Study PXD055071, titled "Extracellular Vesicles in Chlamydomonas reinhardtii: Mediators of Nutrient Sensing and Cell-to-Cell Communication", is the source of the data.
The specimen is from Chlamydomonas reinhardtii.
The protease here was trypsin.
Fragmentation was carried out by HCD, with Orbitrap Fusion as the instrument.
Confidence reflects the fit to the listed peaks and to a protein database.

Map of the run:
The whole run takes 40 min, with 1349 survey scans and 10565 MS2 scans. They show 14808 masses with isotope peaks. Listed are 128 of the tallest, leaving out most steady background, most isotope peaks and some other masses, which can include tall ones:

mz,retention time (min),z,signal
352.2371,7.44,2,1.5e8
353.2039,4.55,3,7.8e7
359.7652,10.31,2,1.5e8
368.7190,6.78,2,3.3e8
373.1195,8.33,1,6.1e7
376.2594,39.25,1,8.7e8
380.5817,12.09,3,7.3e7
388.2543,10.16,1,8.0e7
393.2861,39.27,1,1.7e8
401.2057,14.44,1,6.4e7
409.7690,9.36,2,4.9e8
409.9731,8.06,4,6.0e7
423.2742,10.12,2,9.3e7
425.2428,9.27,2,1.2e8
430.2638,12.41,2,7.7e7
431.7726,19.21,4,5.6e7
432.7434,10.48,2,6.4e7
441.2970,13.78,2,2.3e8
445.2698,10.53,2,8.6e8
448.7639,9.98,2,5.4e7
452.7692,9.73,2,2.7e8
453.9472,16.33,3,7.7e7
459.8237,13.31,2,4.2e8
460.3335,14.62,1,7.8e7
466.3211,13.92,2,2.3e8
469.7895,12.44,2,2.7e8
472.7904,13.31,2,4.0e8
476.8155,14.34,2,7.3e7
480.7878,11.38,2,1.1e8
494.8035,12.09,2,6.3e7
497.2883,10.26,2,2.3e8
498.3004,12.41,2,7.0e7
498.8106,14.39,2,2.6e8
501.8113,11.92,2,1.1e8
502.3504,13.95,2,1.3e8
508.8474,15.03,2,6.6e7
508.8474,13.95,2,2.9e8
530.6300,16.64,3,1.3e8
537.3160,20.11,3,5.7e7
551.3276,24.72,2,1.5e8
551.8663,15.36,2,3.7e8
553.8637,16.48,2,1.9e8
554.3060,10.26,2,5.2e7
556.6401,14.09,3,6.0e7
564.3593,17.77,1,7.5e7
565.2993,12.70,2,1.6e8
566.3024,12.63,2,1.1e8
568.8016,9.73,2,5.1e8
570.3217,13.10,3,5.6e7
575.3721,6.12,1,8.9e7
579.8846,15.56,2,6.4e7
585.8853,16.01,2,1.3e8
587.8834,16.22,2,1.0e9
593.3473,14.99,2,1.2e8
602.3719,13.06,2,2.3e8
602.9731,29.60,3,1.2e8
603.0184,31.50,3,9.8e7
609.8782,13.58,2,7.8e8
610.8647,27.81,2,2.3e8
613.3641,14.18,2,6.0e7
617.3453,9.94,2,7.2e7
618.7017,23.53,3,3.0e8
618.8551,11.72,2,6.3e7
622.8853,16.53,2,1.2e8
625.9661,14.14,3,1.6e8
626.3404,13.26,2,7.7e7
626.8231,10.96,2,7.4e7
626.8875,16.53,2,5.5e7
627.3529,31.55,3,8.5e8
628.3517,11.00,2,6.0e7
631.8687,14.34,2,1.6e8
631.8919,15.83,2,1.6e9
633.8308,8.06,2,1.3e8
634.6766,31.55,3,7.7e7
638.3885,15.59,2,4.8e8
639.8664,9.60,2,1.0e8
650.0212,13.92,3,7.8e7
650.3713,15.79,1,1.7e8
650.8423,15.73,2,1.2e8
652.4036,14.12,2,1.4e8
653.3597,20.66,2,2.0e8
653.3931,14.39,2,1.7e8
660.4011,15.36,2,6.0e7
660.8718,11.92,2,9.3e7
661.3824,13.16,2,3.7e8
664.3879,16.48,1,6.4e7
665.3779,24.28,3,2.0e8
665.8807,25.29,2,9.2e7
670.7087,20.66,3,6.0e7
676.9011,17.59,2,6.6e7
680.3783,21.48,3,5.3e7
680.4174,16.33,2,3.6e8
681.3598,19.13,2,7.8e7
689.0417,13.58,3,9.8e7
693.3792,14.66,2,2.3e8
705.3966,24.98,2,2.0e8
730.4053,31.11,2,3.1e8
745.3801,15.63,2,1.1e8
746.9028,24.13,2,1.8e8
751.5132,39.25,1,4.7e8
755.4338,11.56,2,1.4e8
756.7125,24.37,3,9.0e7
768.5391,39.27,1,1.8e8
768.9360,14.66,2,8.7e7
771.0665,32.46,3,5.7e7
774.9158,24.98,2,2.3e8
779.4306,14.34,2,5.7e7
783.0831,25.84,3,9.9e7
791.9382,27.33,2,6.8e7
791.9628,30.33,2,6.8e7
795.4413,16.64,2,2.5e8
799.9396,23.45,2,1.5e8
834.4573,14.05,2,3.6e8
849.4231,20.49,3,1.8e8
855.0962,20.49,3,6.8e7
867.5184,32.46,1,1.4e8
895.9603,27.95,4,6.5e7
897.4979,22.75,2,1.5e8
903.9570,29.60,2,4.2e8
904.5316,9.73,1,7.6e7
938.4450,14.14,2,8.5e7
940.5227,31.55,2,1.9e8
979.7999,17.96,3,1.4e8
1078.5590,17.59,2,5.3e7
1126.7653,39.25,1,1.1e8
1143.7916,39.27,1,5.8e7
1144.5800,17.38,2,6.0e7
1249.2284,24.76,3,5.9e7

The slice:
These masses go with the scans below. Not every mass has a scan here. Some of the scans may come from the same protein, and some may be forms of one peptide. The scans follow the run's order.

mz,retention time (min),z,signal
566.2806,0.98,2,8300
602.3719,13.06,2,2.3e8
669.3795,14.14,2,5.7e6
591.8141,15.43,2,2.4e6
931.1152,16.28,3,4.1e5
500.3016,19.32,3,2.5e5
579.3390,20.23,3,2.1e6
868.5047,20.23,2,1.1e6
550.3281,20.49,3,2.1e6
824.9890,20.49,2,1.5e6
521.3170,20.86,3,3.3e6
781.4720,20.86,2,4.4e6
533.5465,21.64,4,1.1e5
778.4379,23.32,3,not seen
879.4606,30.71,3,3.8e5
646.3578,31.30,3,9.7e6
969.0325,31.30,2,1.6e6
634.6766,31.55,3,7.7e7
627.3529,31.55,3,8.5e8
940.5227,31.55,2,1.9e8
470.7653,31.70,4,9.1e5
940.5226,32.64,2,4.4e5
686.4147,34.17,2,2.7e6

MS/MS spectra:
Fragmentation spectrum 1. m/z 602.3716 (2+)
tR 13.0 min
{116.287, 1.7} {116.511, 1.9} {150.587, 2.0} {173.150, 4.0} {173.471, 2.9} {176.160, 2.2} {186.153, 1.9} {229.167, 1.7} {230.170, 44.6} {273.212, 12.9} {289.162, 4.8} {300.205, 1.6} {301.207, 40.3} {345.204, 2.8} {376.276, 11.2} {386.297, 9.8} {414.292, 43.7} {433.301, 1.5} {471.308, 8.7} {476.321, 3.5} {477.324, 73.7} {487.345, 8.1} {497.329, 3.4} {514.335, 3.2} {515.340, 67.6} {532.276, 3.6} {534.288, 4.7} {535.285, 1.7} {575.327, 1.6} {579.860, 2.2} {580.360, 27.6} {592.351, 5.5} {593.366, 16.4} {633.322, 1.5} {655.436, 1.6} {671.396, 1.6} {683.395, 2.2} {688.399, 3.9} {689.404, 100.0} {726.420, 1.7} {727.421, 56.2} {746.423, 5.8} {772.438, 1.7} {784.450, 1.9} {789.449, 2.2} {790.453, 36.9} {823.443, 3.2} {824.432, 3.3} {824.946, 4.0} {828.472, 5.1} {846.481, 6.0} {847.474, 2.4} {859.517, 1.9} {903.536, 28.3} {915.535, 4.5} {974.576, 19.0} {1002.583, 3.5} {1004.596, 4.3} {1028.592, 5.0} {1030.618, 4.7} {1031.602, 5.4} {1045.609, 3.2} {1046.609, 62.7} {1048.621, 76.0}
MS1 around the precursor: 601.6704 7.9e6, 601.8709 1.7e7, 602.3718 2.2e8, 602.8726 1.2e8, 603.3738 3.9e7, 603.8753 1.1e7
Fragment matches:
376.276: y1 +K[TMT6plex]
477.324: y2 +T
592.351: y3 +D
689.404: y4 +P
345.204: y4^2
790.453: y5 +T
903.536: y6 +L
301.207: b1 +[TMT6plex]-A
414.292: b2 +L
515.340: b3 +T
727.421: b5 +PD
828.472: b6 +T
575.327: y3-NH3
671.396: y4-H2O
772.438: y5-H2O
497.329: b3-H2O
273.212: a1
386.297: a2
487.345: a3
593.366: precursor-H2O^2
230.170: tag ion
Top candidate: [TMT6plex]-ALTPDTK[TMT6plex] - secure, 99%
Protein: Uncharacterized protein (CHLRE_09g392867v5, A0A2K3DCH9)

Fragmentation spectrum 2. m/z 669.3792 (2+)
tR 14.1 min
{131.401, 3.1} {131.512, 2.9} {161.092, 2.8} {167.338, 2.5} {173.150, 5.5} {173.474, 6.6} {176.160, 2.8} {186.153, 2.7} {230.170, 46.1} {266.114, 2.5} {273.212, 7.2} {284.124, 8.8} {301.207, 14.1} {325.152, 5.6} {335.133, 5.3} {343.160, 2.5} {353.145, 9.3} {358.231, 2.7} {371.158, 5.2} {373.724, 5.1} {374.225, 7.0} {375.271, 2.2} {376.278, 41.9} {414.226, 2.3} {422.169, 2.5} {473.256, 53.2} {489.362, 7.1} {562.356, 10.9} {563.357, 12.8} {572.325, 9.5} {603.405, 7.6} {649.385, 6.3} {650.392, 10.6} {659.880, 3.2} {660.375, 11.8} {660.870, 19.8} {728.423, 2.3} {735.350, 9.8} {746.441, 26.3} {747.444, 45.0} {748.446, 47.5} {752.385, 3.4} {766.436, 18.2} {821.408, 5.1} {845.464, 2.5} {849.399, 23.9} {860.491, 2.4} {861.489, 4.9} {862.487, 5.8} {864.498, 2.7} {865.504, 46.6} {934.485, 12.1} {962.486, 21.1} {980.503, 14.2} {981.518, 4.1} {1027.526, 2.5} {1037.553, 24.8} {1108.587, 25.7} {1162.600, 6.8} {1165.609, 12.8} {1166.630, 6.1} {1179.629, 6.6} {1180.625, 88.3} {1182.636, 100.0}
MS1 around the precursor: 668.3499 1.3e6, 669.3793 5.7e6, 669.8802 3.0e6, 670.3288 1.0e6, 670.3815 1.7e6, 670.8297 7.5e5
Fragment matches:
376.278: y1 +K[TMT6plex]
489.362: y2 +I
603.405: y3 +N
766.436: y4 +M[Dioxidation]
865.504: y5 +V
1037.553: y7 +GD
301.207: b1 +[TMT6plex]-A
358.231: b2 +G
473.256: b3 +D
572.325: b4 +V
735.350: b5 +M[Dioxidation]
849.399: b6 +N
962.486: b7 +I
273.212: a1
821.408: a6
934.485: a7
660.375: precursor-H2O^2
660.870: precursor-NH3^2
230.170: tag ion
Top candidate: [TMT6plex]-AGDVM[Dioxidation]NIK[TMT6plex] - probable, 90%
Protein: Uncharacterized protein (CHLRE_09g392867v5, A0A2K3DCH9)

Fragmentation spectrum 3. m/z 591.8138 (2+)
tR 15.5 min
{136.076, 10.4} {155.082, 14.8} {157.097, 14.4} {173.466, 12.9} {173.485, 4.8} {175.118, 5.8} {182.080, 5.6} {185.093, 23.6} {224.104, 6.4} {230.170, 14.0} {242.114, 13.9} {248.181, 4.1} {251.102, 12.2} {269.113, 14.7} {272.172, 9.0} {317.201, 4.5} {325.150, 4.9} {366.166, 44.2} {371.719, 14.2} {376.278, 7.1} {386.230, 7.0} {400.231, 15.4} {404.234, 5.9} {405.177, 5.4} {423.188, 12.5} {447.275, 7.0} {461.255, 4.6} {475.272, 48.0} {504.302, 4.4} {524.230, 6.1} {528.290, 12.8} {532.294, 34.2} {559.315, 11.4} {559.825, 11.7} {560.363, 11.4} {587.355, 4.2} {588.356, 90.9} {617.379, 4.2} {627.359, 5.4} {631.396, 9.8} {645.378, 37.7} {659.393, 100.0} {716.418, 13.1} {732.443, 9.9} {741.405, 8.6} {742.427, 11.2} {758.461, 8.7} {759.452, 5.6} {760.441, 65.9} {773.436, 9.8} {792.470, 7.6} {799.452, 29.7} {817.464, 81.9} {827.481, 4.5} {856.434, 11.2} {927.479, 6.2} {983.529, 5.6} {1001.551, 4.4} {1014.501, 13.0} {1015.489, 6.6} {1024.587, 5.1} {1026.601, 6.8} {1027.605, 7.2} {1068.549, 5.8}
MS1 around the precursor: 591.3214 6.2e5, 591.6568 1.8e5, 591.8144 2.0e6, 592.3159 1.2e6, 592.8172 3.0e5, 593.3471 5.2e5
Fragment matches:
182.080: y1 +Y
269.113: y2 +S
366.166: y3 +P
423.188: y4 +G
524.230: y5 +T
317.201: b1 +[TMT6plex]-S
404.234: b2 +S
475.272: b3 +A
588.356: b4 +L
659.393: b5 +A
760.441: b6 +T
817.464: b7 +G
1001.551: b9 +PS
251.102: y2-H2O
405.177: y4-H2O
742.427: b6-H2O
799.452: b7-H2O
983.529: b9-H2O
447.275: a3
560.363: a4
631.396: a5
732.443: a6
155.082: GP internal
157.097: PS-CO internal
185.093: PS internal
224.104: GPS-H2O internal
242.114: GPS internal
136.076: imm. Y
230.170: tag ion
Top candidate: [TMT6plex]-SSALATGPSY - secure, 99%
Protein: Uncharacterized protein (CHLRE_09g392867v5, A0A2K3DCH9)

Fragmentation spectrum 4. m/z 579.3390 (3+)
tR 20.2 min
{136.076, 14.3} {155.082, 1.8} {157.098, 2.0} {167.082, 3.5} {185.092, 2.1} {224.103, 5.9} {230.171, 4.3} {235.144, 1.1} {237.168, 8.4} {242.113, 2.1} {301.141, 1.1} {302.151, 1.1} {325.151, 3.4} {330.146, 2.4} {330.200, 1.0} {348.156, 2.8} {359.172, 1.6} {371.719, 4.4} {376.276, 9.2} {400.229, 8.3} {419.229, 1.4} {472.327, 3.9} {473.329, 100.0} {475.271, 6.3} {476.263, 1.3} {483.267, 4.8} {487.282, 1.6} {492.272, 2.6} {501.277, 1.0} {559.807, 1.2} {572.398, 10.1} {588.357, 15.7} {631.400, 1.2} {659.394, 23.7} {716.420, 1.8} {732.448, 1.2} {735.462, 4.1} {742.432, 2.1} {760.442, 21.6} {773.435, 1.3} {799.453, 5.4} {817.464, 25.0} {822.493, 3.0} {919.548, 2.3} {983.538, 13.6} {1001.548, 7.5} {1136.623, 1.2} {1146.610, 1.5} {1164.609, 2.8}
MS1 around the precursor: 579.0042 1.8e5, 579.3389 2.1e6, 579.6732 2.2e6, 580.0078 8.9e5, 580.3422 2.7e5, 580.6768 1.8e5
Relative to scan 3, this peptide measures about 553.38 Da heavier. Shared peaks include scan 3's b3, b4, b5, b6, b7 and b9. Shifted by that mass: that scan's y1 to 735.462 (y4 here), y2 to 822.493 (y5 here), y3 to 919.548 (y6 here).
Fragment matches:
376.276: y1 +K[TMT6plex]
473.329: y2 +P
237.168: y2^2
572.398: y3 +V
735.462: y4 +Y
822.493: y5 +S
919.548: y6 +P
475.271: b3 +[TMT6plex]-SSA
588.357: b4 +L
659.394: b5 +A
760.442: b6 +T
817.464: b7 +G
1001.548: b9 +PS
1164.609: b10 +Y
742.432: b6-H2O
799.453: b7-H2O
983.538: b9-H2O
1146.610: b10-H2O
631.400: a5
732.448: a6
1136.623: a10
155.082: GP internal
157.098: PS-CO internal
167.082: PS-H2O internal
185.092: PS internal
224.103: GPS-H2O internal
242.113: GPS internal
330.146: PSY-H2O internal
348.156: PSY internal
136.076: imm. Y
230.171: tag ion
Top candidate: [TMT6plex]-SSALATGPSYVPK[TMT6plex] - secure, 99%
Protein: Uncharacterized protein (CHLRE_09g392867v5, A0A2K3DCH9)

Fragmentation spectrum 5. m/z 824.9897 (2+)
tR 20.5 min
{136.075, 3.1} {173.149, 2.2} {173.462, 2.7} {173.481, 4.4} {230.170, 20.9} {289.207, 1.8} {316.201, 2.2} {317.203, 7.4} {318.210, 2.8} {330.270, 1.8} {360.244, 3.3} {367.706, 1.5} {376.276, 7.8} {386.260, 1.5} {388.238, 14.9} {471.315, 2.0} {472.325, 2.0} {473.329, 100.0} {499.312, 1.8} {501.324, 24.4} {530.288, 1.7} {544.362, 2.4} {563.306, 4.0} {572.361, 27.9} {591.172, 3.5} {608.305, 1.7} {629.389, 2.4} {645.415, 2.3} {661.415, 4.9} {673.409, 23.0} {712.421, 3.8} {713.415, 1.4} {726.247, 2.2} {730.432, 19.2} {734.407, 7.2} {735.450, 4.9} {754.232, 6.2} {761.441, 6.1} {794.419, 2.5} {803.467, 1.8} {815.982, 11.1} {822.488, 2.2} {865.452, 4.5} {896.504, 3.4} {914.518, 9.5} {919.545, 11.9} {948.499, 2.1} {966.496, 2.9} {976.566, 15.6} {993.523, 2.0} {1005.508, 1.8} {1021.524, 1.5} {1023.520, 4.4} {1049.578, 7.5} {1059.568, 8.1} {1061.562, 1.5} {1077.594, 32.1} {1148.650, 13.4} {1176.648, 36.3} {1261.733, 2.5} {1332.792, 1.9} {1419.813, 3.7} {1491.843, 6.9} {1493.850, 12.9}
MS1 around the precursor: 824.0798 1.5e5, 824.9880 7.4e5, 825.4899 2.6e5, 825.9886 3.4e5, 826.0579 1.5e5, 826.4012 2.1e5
Relative to scan 4, this peptide measures about 87.03 Da lighter. The peaks in common include that scan's y1, y2, y5 and y6. Moved by the same mass: that scan's b3 to 388.238 (b2 here), b4 to 501.324 (b3 here), b5 to 572.361 (b4 here), b6 to 673.409 (b5 here), b7 to 730.432 (b6 here).
Fragment matches:
376.276: y1 +K[TMT6plex]
473.329: y2 +P
822.488: y5 +SYV
919.545: y6 +P
976.566: y7 +G
1148.650: y9 +AT
1261.733: y10 +L
317.203: b1 +[TMT6plex]-S
388.238: b2 +A
501.324: b3 +L
572.361: b4 +A
673.409: b5 +T
730.432: b6 +G
914.518: b8 +PS
1176.648: b10 +YV
712.421: b6-H2O
896.504: b8-H2O
1059.568: b9-H2O
289.207: a1
360.244: a2
544.362: a4
645.415: a5
815.982: precursor-H2O^2
136.075: imm. Y
230.170: tag ion
Top candidate: [TMT6plex]-SALATGPSYVPK[TMT6plex] - secure, 99%
Protein: Uncharacterized protein (CHLRE_09g392867v5, A0A2K3DCH9)

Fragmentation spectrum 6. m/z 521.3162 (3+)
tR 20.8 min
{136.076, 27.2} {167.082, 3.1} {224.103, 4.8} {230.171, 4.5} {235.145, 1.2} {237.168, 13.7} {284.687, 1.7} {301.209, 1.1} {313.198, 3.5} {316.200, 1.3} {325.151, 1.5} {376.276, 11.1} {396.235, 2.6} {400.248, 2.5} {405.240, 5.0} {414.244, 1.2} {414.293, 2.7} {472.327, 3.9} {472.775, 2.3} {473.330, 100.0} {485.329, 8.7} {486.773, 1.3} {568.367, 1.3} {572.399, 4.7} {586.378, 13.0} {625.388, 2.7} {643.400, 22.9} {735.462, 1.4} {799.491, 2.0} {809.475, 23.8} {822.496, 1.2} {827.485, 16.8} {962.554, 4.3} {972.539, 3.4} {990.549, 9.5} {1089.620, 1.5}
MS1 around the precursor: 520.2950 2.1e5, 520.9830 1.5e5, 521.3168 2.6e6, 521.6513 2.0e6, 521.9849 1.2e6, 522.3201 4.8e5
Compared with scan 5, this peptide measures about 87.04 Da lighter. The peaks in common include scan 5's y1, y2 and y5. Shifted by that mass: scan 5's b2 to 301.209 (b1 here), b3 to 414.293 (b2 here), b4 to 485.329 (b3 here), b5 to 586.378 (b4 here), b6 to 643.400 (b5 here).
Fragment matches:
376.276: y1 +K[TMT6plex]
473.330: y2 +P
237.168: y2^2
572.399: y3 +V
735.462: y4 +Y
822.496: y5 +S
301.209: b1 +[TMT6plex]-A
414.293: b2 +L
485.329: b3 +A
586.378: b4 +T
643.400: b5 +G
827.485: b7 +PS
990.549: b8 +Y
1089.620: b9 +V
568.367: b4-H2O
625.388: b5-H2O
809.475: b7-H2O
972.539: b8-H2O
799.491: a7
962.554: a8
136.076: imm. Y
230.171: tag ion
Top candidate: [TMT6plex]-ALATGPSYVPK[TMT6plex] - secure, 99%
Protein: Uncharacterized protein (CHLRE_09g392867v5, A0A2K3DCH9)

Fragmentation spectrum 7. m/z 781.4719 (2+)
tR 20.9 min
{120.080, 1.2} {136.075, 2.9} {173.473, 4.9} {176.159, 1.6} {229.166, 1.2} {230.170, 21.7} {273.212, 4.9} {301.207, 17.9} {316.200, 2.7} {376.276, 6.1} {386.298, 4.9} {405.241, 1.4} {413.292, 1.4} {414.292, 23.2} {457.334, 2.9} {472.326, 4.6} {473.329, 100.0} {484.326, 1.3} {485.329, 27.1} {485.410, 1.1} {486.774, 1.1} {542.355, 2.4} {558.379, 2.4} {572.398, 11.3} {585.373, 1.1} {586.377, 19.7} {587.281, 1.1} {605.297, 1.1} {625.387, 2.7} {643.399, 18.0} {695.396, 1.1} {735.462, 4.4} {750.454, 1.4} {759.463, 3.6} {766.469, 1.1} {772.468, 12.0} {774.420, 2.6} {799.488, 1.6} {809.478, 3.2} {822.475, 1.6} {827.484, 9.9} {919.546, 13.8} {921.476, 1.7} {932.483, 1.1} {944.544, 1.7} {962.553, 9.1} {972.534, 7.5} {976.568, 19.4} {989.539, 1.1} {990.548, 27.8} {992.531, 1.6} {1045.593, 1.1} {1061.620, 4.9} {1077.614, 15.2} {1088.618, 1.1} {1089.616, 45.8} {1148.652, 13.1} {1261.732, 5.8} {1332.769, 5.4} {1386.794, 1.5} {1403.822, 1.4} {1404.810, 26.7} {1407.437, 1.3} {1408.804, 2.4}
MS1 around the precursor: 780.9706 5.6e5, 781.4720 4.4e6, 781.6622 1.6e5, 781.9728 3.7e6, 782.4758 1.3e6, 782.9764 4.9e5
The same neutral mass as scan 6, in a different charge state and at about the same time. The peaks in common include that scan's b5, b7, b8, b9, y1, y2, y3 and y4.
Fragment matches:
376.276: y1 +K[TMT6plex]
473.329: y2 +P
572.398: y3 +V
735.462: y4 +Y
919.546: y6 +PS
976.568: y7 +G
1077.614: y8 +T
1148.652: y9 +A
1261.732: y10 +L
301.207: b1 +[TMT6plex]-A
414.292: b2 +L
485.329: b3 +A
586.377: b4 +T
643.399: b5 +G
827.484: b7 +PS
990.548: b8 +Y
1089.616: b9 +V
625.387: b5-H2O
809.478: b7-H2O
972.534: b8-H2O
273.212: a1
386.298: a2
457.334: a3
558.379: a4
799.488: a7
962.553: a8
1061.620: a9
772.468: precursor-H2O^2
136.075: imm. Y
230.170: tag ion
Top candidate: [TMT6plex]-ALATGPSYVPK[TMT6plex] - secure, 99%
Protein: Uncharacterized protein (CHLRE_09g392867v5, A0A2K3DCH9)

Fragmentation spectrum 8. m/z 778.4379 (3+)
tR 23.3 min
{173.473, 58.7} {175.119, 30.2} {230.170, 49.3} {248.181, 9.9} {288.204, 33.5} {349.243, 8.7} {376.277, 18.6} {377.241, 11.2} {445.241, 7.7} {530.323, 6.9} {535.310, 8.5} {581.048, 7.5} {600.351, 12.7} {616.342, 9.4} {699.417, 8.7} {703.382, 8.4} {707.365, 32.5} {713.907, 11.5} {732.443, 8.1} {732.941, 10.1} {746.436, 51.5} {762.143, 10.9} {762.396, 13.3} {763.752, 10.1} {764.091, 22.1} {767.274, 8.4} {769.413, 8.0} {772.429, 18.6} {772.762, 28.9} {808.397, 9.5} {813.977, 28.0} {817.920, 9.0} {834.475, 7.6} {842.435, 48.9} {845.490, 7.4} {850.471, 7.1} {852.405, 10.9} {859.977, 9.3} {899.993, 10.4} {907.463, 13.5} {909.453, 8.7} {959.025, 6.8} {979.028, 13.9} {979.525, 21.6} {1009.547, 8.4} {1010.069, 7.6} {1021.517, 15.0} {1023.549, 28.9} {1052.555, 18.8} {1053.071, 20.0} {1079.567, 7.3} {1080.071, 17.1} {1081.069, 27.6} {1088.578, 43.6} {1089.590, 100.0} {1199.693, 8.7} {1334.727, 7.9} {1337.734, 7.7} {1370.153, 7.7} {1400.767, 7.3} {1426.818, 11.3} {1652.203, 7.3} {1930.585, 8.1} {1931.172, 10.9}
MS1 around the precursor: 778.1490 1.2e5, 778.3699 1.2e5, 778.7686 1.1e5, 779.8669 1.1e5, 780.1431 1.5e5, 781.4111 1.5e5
Fragment matches:
175.119: y1 +R
288.204: y2 +L
616.342: y5 +QAE
842.435: y7 +PE
1199.693: y8 +K[TMT6plex]
600.351: y8^2
1426.818: y10 +NI
713.907: y10^2
813.977: y12^2 +TV
899.993: y14^2 +GD
979.028: y16^2 +SA
377.241: b1 +[TMT6plex]-F
535.310: b3 +SA
707.365: b5 +GD
808.397: b6 +T
907.463: b7 +V
1021.517: b8 +N
746.436: b10^2 +IK[TMT6plex]
959.025: b14^2
1023.549: b15^2 +E
1080.071: b16^2 +L
850.471: b12-H2O^2
349.243: a1
772.429: precursor-H2O^3
772.762: precursor-NH3^3
230.170: tag ion
979.525: y16^2 13C
Top candidate: [TMT6plex]-FSAGDTVNIK[TMT6plex]PEQAELR - secure, 99%
Protein: Uncharacterized protein (CHLRE_09g392867v5, A0A2K3DCH9)

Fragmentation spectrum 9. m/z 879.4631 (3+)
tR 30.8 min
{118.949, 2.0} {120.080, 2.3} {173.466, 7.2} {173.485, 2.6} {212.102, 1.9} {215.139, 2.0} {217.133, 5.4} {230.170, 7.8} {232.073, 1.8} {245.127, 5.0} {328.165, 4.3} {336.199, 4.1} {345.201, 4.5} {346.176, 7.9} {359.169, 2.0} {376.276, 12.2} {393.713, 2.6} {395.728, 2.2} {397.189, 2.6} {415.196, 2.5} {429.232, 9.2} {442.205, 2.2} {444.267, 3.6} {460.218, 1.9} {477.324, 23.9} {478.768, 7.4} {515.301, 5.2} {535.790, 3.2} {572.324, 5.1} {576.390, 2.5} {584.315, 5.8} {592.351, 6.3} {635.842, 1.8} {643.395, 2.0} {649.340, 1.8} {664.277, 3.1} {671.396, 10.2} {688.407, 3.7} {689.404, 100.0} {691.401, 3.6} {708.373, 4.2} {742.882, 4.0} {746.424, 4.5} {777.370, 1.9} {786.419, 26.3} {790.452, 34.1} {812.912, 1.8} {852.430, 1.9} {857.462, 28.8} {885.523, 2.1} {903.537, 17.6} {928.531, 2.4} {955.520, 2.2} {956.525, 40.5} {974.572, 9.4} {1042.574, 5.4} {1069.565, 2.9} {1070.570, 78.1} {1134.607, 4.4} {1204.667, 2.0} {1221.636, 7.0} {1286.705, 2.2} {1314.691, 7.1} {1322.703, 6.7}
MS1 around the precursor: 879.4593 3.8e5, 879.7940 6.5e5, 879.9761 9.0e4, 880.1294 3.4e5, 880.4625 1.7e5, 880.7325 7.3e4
Compared with scan 1, this peptide measures about 1432.64 Da heavier. Shared peaks include scan 1's y1, y2, y3, y4, y5 and y6.
Fragment matches:
376.276: y1 +K[TMT6plex]
477.324: y2 +T
592.351: y3 +D
689.404: y4 +P
790.452: y5 +T
395.728: y5^2
903.537: y6 +L
974.572: y7 +A
1134.607: y8 +C[Carbamidomethyl]
1221.636: y9 +S
345.201: b1 +[TMT6plex]-D
444.267: b2 +V
515.301: b3 +A
572.324: b4 +G
671.396: b5 +V
786.419: b6 +D
857.462: b7 +A
956.525: b8 +V
1070.570: b9 +N
1314.691: b11 +PF
336.199: y4-H2O^2
885.523: y6-H2O
643.395: a5
928.531: a8
1042.574: a9
1286.705: a11
212.102: NP internal
215.139: LT internal
217.133: PF-CO internal
232.073: C[Carbamidomethyl]A internal
245.127: PF internal
328.165: PFT-H2O internal
346.176: PFT internal
359.169: NPF internal
460.218: NPFT internal
664.277: PFTSC[Carbamidomethyl]A internal
120.080: imm. F
230.170: tag ion
Top candidate: [TMT6plex]-DVAGVDAVNPFTSC[Carbamidomethyl]ALTPDTK[TMT6plex] - secure, 99%
Protein: Uncharacterized protein (CHLRE_09g392867v5, A0A2K3DCH9)

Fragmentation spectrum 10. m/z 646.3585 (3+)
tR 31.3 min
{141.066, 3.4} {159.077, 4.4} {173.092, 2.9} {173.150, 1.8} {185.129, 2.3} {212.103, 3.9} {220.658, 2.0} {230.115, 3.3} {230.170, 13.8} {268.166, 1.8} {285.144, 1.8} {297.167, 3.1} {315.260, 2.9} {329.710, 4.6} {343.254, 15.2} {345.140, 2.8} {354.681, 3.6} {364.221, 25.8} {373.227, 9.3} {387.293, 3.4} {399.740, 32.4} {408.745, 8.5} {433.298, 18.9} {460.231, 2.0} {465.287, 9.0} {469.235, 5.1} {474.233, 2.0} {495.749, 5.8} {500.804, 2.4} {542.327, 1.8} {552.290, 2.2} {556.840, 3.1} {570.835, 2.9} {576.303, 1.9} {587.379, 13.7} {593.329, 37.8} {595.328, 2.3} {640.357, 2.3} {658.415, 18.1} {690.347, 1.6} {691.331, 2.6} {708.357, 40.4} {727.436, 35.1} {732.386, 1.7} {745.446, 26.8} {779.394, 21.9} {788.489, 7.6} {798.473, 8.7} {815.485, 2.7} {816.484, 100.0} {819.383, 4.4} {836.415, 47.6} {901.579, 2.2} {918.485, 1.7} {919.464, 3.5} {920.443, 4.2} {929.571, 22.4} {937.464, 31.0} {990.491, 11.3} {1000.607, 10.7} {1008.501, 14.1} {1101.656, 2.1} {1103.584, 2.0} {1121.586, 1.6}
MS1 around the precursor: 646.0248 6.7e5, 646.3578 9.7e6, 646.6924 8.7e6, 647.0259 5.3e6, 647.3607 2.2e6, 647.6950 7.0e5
Fragment matches:
708.357: y3 +D[Carbamidomethyl]C[Carbamidomethyl]K[TMT6plex]
354.681: y3^2
779.394: y4 +A
836.415: y5 +G
937.464: y6 +T
469.235: y6^2
1008.501: y7 +A
1121.586: y8 +L
343.254: b1 +[TMT6plex]-L
587.379: b3 +PF
658.415: b4 +A
745.446: b5 +S
816.484: b6 +A
929.571: b7 +L
1000.607: b8 +A
1101.656: b9 +T
690.347: y3-H2O
691.331: y3-NH3
819.383: y5-NH3
920.443: y6-NH3
460.231: y6-H2O^2
990.491: y7-H2O
495.749: y7-H2O^2
1103.584: y8-H2O
552.290: y8-H2O^2
727.436: b5-H2O
798.473: b6-H2O
315.260: a1
788.489: a6
901.579: a7
640.357: precursor-H2O^3
141.066: AS-H2O internal
159.077: AS internal
173.092: AT internal
185.129: AL internal
212.103: ASA-H2O internal
230.115: ASA internal
474.233: PFASA internal
230.170: tag ion
Top candidate: [TMT6plex]-LPFASALATGAD[Carbamidomethyl]C[Carbamidomethyl]K[TMT6plex] - probable, 90%
Protein: Uncharacterized protein (CHLRE_09g392867v5, A0A2K3DCH9)

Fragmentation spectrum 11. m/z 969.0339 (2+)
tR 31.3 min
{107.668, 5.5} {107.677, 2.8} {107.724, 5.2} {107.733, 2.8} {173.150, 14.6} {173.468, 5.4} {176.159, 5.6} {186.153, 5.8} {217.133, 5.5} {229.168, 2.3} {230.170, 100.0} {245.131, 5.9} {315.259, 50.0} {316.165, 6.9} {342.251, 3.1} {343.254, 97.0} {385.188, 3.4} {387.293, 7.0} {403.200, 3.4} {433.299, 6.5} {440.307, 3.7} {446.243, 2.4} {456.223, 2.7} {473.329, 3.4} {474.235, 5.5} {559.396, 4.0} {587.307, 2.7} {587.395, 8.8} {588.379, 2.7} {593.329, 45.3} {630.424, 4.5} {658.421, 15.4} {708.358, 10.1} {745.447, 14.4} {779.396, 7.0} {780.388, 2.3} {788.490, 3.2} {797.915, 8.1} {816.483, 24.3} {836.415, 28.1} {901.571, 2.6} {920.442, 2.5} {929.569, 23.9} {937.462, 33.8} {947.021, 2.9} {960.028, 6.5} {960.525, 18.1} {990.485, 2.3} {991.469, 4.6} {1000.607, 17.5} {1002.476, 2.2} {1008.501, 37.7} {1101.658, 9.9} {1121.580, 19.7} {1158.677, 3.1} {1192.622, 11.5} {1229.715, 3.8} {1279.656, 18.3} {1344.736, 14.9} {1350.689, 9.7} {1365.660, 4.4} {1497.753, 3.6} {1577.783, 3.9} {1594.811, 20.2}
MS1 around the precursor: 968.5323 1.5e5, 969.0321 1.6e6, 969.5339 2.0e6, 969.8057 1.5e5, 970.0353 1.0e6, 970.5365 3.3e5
Same neutral mass as scan 10, at another charge and at about the same time. Shared peaks include scan 10's b8, b9, y3, y4, y5, y6, y7 and y8.
Fragment matches:
708.358: y3 +D[Carbamidomethyl]C[Carbamidomethyl]K[TMT6plex]
779.396: y4 +A
836.415: y5 +G
937.462: y6 +T
1008.501: y7 +A
1121.580: y8 +L
1192.622: y9 +A
1279.656: y10 +S
1350.689: y11 +A
1497.753: y12 +F
1594.811: y13 +P
797.915: y13^2
343.254: b1 +[TMT6plex]-L
440.307: b2 +P
658.421: b4 +FA
745.447: b5 +S
816.483: b6 +A
929.569: b7 +L
1000.607: b8 +A
1101.658: b9 +T
1158.677: b10 +G
1229.715: b11 +A
920.442: y6-NH3
990.485: y7-H2O
991.469: y7-NH3
1577.783: y13-NH3
315.259: a1
788.490: a6
901.571: a7
960.028: precursor-H2O^2
960.525: precursor-NH3^2
217.133: PF-CO internal
245.131: PF internal
316.165: PFA internal
403.200: PFAS internal
474.235: PFASA internal
230.170: tag ion
Top candidate: [TMT6plex]-LPFASALATGAD[Carbamidomethyl]C[Carbamidomethyl]K[TMT6plex] - probable, 90%
Protein: Uncharacterized protein (CHLRE_09g392867v5, A0A2K3DCH9)

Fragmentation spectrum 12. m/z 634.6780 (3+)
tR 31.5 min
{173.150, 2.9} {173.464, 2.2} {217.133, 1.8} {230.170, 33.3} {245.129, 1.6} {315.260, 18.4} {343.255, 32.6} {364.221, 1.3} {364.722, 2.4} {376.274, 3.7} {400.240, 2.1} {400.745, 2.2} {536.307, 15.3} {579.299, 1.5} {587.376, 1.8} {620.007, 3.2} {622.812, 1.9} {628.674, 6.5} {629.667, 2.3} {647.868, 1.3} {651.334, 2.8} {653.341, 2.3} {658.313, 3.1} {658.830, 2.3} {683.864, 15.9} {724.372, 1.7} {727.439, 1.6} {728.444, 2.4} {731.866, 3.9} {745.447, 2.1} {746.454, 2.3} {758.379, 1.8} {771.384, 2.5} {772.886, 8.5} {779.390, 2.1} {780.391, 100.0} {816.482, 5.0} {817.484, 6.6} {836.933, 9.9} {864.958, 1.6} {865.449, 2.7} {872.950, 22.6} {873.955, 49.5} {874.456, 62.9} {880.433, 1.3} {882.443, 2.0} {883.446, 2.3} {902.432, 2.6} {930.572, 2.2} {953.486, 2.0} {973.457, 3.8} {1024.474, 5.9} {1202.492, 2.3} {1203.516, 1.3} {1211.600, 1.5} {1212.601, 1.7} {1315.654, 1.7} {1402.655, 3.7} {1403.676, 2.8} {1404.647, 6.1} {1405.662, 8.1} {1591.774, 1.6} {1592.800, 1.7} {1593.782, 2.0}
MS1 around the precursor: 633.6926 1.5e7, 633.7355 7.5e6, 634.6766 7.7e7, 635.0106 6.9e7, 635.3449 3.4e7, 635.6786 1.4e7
Fragment matches: no assignments
Top candidate: not identified

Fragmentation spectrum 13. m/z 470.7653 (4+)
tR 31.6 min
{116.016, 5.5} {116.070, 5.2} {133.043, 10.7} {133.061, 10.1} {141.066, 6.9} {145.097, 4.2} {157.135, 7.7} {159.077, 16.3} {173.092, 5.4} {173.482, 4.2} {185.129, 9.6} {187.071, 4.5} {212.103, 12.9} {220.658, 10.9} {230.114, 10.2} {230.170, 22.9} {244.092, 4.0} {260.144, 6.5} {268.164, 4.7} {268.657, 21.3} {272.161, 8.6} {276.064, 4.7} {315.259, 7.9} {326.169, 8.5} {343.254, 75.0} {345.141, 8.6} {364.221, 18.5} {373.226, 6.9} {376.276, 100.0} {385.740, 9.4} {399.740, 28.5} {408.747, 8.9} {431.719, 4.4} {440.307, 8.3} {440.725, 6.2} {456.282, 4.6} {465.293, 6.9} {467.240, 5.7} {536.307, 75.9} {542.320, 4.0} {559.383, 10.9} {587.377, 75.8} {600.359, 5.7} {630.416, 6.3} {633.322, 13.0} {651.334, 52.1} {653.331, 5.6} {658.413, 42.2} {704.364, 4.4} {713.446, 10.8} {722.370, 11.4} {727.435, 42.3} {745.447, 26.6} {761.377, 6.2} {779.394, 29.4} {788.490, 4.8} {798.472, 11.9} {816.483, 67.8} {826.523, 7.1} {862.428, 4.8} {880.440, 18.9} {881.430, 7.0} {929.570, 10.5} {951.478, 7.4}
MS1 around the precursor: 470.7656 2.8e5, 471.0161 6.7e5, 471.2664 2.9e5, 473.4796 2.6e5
Against scan 11, this peptide measures about 57.02 Da lighter. Recurring here: that scan's b1, b2, b4, b5, b6 and b7. Shifted by that mass: that scan's y3 to 651.334, y4 to 722.370, y5 to 779.394, y6 to 880.440, y7 to 951.478.
Fragment matches:
376.276: y1 +K[TMT6plex]
536.307: y2 +C[Carbamidomethyl]
268.657: y2^2
651.334: y3 +D
326.169: y3^2
722.370: y4 +A
779.394: y5 +G
880.440: y6 +T
440.725: y6^2
951.478: y7 +A
343.254: b1 +[TMT6plex]-L
440.307: b2 +P
587.377: b3 +F
658.413: b4 +A
745.447: b5 +S
816.483: b6 +A
929.570: b7 +L
260.144: y2-NH3^2
633.322: y3-H2O
704.364: y4-H2O
761.377: y5-H2O
862.428: y6-H2O
431.719: y6-H2O^2
467.240: y7-H2O^2
727.435: b5-H2O
798.472: b6-H2O
315.259: a1
559.383: a3
630.416: a4
788.490: a6
141.066: AS-H2O internal
145.097: AT-CO internal
157.135: AL-CO internal
159.077: AS internal
173.092: AT internal
185.129: AL internal
187.071: AD internal
212.103: ASA-H2O internal
230.114: ASA internal
244.092: GAD internal
272.161: SAL internal
276.064: DC[Carbamidomethyl] internal
345.141: TGAD internal
133.043: imm. C(cam)
230.170: tag ion
Top candidate: [TMT6plex]-LPFASALATGADC[Carbamidomethyl]K[TMT6plex] - secure, 99%
Protein: Uncharacterized protein (CHLRE_09g392867v5, A0A2K3DCH9)

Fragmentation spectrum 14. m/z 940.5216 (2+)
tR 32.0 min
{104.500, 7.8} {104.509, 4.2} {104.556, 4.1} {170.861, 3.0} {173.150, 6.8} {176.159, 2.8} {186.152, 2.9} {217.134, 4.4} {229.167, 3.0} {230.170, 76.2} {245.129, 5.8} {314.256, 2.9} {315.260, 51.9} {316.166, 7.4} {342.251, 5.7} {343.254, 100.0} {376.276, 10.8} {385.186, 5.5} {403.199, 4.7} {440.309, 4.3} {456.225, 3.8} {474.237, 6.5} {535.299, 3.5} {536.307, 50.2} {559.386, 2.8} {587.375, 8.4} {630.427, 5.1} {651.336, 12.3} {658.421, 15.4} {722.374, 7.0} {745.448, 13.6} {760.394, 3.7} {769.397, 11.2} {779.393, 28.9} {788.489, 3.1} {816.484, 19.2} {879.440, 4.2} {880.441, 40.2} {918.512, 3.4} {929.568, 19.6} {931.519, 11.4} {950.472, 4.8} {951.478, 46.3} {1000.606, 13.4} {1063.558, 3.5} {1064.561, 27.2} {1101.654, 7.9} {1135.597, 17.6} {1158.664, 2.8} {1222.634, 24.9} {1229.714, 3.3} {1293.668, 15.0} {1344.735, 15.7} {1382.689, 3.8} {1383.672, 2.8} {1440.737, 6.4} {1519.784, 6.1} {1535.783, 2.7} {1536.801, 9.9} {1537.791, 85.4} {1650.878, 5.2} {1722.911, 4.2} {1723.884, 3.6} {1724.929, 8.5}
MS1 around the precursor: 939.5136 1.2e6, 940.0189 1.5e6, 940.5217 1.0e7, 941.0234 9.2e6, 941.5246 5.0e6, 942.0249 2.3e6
The same neutral mass as scan 13, at another charge and at about the same time. Shared peaks include scan 13's b7, y1, y2, y3, y4, y5, y6 and y7.
Fragment matches:
376.276: y1 +K[TMT6plex]
536.307: y2 +C[Carbamidomethyl]
651.336: y3 +D
722.374: y4 +A
779.393: y5 +G
880.441: y6 +T
951.478: y7 +A
1064.561: y8 +L
1135.597: y9 +A
1222.634: y10 +S
1293.668: y11 +A
1440.737: y12 +F
1537.791: y13 +P
769.397: y13^2
343.254: b1 +[TMT6plex]-L
440.309: b2 +P
587.375: b3 +F
658.421: b4 +A
745.448: b5 +S
816.484: b6 +A
929.568: b7 +L
1000.606: b8 +A
1101.654: b9 +T
1158.664: b10 +G
1229.714: b11 +A
1344.735: b12 +D
1519.784: y13-H2O
760.394: y13-H2O^2
315.260: a1
559.386: a3
788.489: a6
931.519: precursor-H2O^2
217.134: PF-CO internal
245.129: PF internal
316.166: PFA internal
403.199: PFAS internal
474.237: PFASA internal
230.170: tag ion
Top candidate: [TMT6plex]-LPFASALATGADC[Carbamidomethyl]K[TMT6plex] - secure, 99%
Protein: Uncharacterized protein (CHLRE_09g392867v5, A0A2K3DCH9)

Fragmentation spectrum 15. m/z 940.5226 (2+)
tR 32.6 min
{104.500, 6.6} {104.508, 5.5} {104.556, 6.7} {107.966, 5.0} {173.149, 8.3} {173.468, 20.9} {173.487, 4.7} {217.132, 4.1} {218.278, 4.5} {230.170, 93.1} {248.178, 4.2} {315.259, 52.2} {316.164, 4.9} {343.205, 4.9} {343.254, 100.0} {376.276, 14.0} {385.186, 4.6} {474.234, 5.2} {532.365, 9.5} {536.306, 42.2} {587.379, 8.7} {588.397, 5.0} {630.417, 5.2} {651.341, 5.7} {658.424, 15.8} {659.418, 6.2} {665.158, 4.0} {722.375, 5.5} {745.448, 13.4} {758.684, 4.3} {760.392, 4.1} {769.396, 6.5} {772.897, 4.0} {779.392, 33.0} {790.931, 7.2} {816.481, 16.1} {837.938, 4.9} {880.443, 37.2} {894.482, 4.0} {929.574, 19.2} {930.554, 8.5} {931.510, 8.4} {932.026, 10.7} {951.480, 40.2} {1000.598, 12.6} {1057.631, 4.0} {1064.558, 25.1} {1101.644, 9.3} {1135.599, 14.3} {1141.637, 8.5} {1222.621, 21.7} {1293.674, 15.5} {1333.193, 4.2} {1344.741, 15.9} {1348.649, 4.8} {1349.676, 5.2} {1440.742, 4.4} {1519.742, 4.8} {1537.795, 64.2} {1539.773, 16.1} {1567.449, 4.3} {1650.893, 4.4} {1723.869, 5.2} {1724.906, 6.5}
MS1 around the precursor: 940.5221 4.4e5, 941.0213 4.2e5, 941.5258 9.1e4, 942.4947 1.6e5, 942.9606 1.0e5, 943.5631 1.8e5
The same neutral mass as scan 13, at another charge. Shared peaks include that scan's b7, y1, y2, y3, y4, y5, y6 and y7.
Fragment matches:
376.276: y1 +K[TMT6plex]
536.306: y2 +C[Carbamidomethyl]
651.341: y3 +D
722.375: y4 +A
779.392: y5 +G
880.443: y6 +T
951.480: y7 +A
1064.558: y8 +L
1135.599: y9 +A
1222.621: y10 +S
1293.674: y11 +A
1440.742: y12 +F
1537.795: y13 +P
769.396: y13^2
343.254: b1 +[TMT6plex]-L
587.379: b3 +PF
658.424: b4 +A
745.448: b5 +S
816.481: b6 +A
929.574: b7 +L
1000.598: b8 +A
1101.644: b9 +T
1344.741: b12 +GAD
760.392: y13-H2O^2
315.259: a1
630.417: a4
931.510: precursor-H2O^2
932.026: precursor-NH3^2
316.164: PFA internal
474.234: PFASA internal
230.170: tag ion
Top candidate: [TMT6plex]-LPFASALATGADC[Carbamidomethyl]K[TMT6plex] - secure, 99%
Protein: Uncharacterized protein (CHLRE_09g392867v5, A0A2K3DCH9)

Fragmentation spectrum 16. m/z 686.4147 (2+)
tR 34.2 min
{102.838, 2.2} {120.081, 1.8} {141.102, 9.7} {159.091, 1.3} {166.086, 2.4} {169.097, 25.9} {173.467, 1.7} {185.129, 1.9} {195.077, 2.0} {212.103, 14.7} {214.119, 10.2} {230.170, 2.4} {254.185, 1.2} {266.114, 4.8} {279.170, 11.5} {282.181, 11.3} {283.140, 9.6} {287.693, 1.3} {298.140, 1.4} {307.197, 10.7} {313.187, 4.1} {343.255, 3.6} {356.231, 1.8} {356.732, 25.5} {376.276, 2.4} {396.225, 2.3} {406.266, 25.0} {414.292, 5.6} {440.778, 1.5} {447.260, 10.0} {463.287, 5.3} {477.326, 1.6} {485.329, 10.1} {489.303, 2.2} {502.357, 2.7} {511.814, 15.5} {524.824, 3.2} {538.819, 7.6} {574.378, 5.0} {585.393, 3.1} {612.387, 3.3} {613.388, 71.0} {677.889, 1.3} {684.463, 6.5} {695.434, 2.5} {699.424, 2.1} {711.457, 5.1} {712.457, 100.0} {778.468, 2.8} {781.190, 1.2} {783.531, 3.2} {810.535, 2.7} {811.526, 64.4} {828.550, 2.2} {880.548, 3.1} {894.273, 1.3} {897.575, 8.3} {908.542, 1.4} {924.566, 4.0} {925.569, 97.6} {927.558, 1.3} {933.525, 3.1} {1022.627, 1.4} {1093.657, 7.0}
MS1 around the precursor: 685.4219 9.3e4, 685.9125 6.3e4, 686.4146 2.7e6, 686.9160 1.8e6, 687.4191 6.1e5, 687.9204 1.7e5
Fragment matches:
166.086: y1 +F
279.170: y2 +L
447.260: y4 +PA
343.255: b1 +[TMT6plex]-L
414.292: b2 +A
485.329: b3 +A
613.388: b4 +Q
712.457: b5 +V
811.526: b6 +V
925.569: b7 +N
1022.627: b8 +P
1093.657: b9 +A
695.434: b5-NH3
908.542: b7-NH3
585.393: a4
684.463: a5
783.531: a6
897.575: a7
141.102: PA-CO internal
169.097: PA internal
185.129: AL internal
212.103: NP internal
214.119: VN internal
282.181: PAL internal
283.140: NPA internal
313.187: VVN internal
396.225: NPAL internal
120.081: imm. F
230.170: tag ion
Top candidate: [TMT6plex]-LAAQVVNPALF - secure, 99%
Protein: Uncharacterized protein (CHLRE_09g392867v5, A0A2K3DCH9)

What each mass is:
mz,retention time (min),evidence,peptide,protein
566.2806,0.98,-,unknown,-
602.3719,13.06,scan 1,[TMT6plex]-ALTPDTK[TMT6plex],Uncharacterized protein (A0A2K3DCH9)
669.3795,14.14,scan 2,[TMT6plex]-AGDVM[Dioxidation]NIK[TMT6plex],Uncharacterized protein (A0A2K3DCH9)
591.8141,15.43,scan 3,[TMT6plex]-SSALATGPSY,Uncharacterized protein (A0A2K3DCH9)
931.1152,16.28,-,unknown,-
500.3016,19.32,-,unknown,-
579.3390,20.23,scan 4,[TMT6plex]-SSALATGPSYVPK[TMT6plex],Uncharacterized protein (A0A2K3DCH9)
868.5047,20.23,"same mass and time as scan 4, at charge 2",[TMT6plex]-SSALATGPSYVPK[TMT6plex],Uncharacterized protein (A0A2K3DCH9)
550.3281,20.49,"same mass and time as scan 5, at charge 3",[TMT6plex]-SALATGPSYVPK[TMT6plex],Uncharacterized protein (A0A2K3DCH9)
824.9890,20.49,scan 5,[TMT6plex]-SALATGPSYVPK[TMT6plex],Uncharacterized protein (A0A2K3DCH9)
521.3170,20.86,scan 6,[TMT6plex]-ALATGPSYVPK[TMT6plex],Uncharacterized protein (A0A2K3DCH9)
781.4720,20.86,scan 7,[TMT6plex]-ALATGPSYVPK[TMT6plex],Uncharacterized protein (A0A2K3DCH9)
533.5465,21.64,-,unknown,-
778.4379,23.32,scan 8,[TMT6plex]-FSAGDTVNIK[TMT6plex]PEQAELR,Uncharacterized protein (A0A2K3DCH9)
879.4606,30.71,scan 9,[TMT6plex]-DVAGVDAVNPFTSC[Carbamidomethyl]ALTPDTK[TMT6plex],Uncharacterized protein (A0A2K3DCH9)
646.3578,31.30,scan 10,[TMT6plex]-LPFASALATGAD[Carbamidomethyl]C[Carbamidomethyl]K[TMT6plex],Uncharacterized protein (A0A2K3DCH9)
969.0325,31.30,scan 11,[TMT6plex]-LPFASALATGAD[Carbamidomethyl]C[Carbamidomethyl]K[TMT6plex],Uncharacterized protein (A0A2K3DCH9)
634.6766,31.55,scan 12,unknown,-
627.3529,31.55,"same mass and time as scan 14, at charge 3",[TMT6plex]-LPFASALATGADC[Carbamidomethyl]K[TMT6plex],Uncharacterized protein (A0A2K3DCH9)
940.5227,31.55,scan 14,[TMT6plex]-LPFASALATGADC[Carbamidomethyl]K[TMT6plex],Uncharacterized protein (A0A2K3DCH9)
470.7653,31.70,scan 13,[TMT6plex]-LPFASALATGADC[Carbamidomethyl]K[TMT6plex],Uncharacterized protein (A0A2K3DCH9)
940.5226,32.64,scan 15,[TMT6plex]-LPFASALATGADC[Carbamidomethyl]K[TMT6plex],Uncharacterized protein (A0A2K3DCH9)
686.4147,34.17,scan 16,[TMT6plex]-LAAQVVNPALF,Uncharacterized protein (A0A2K3DCH9)

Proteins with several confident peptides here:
- Scans 1, 2, 3, 4, 5, 6, 7, 8, 9, 10, 11, 13, 14, 15 and 16: 10 peptides of Uncharacterized protein (CHLRE_09g392867v5, A0A2K3DCH9). These scans cover residues 3587-3607, 3620-3627, 3727-3767 and 3782-3795 of its 4389 residues.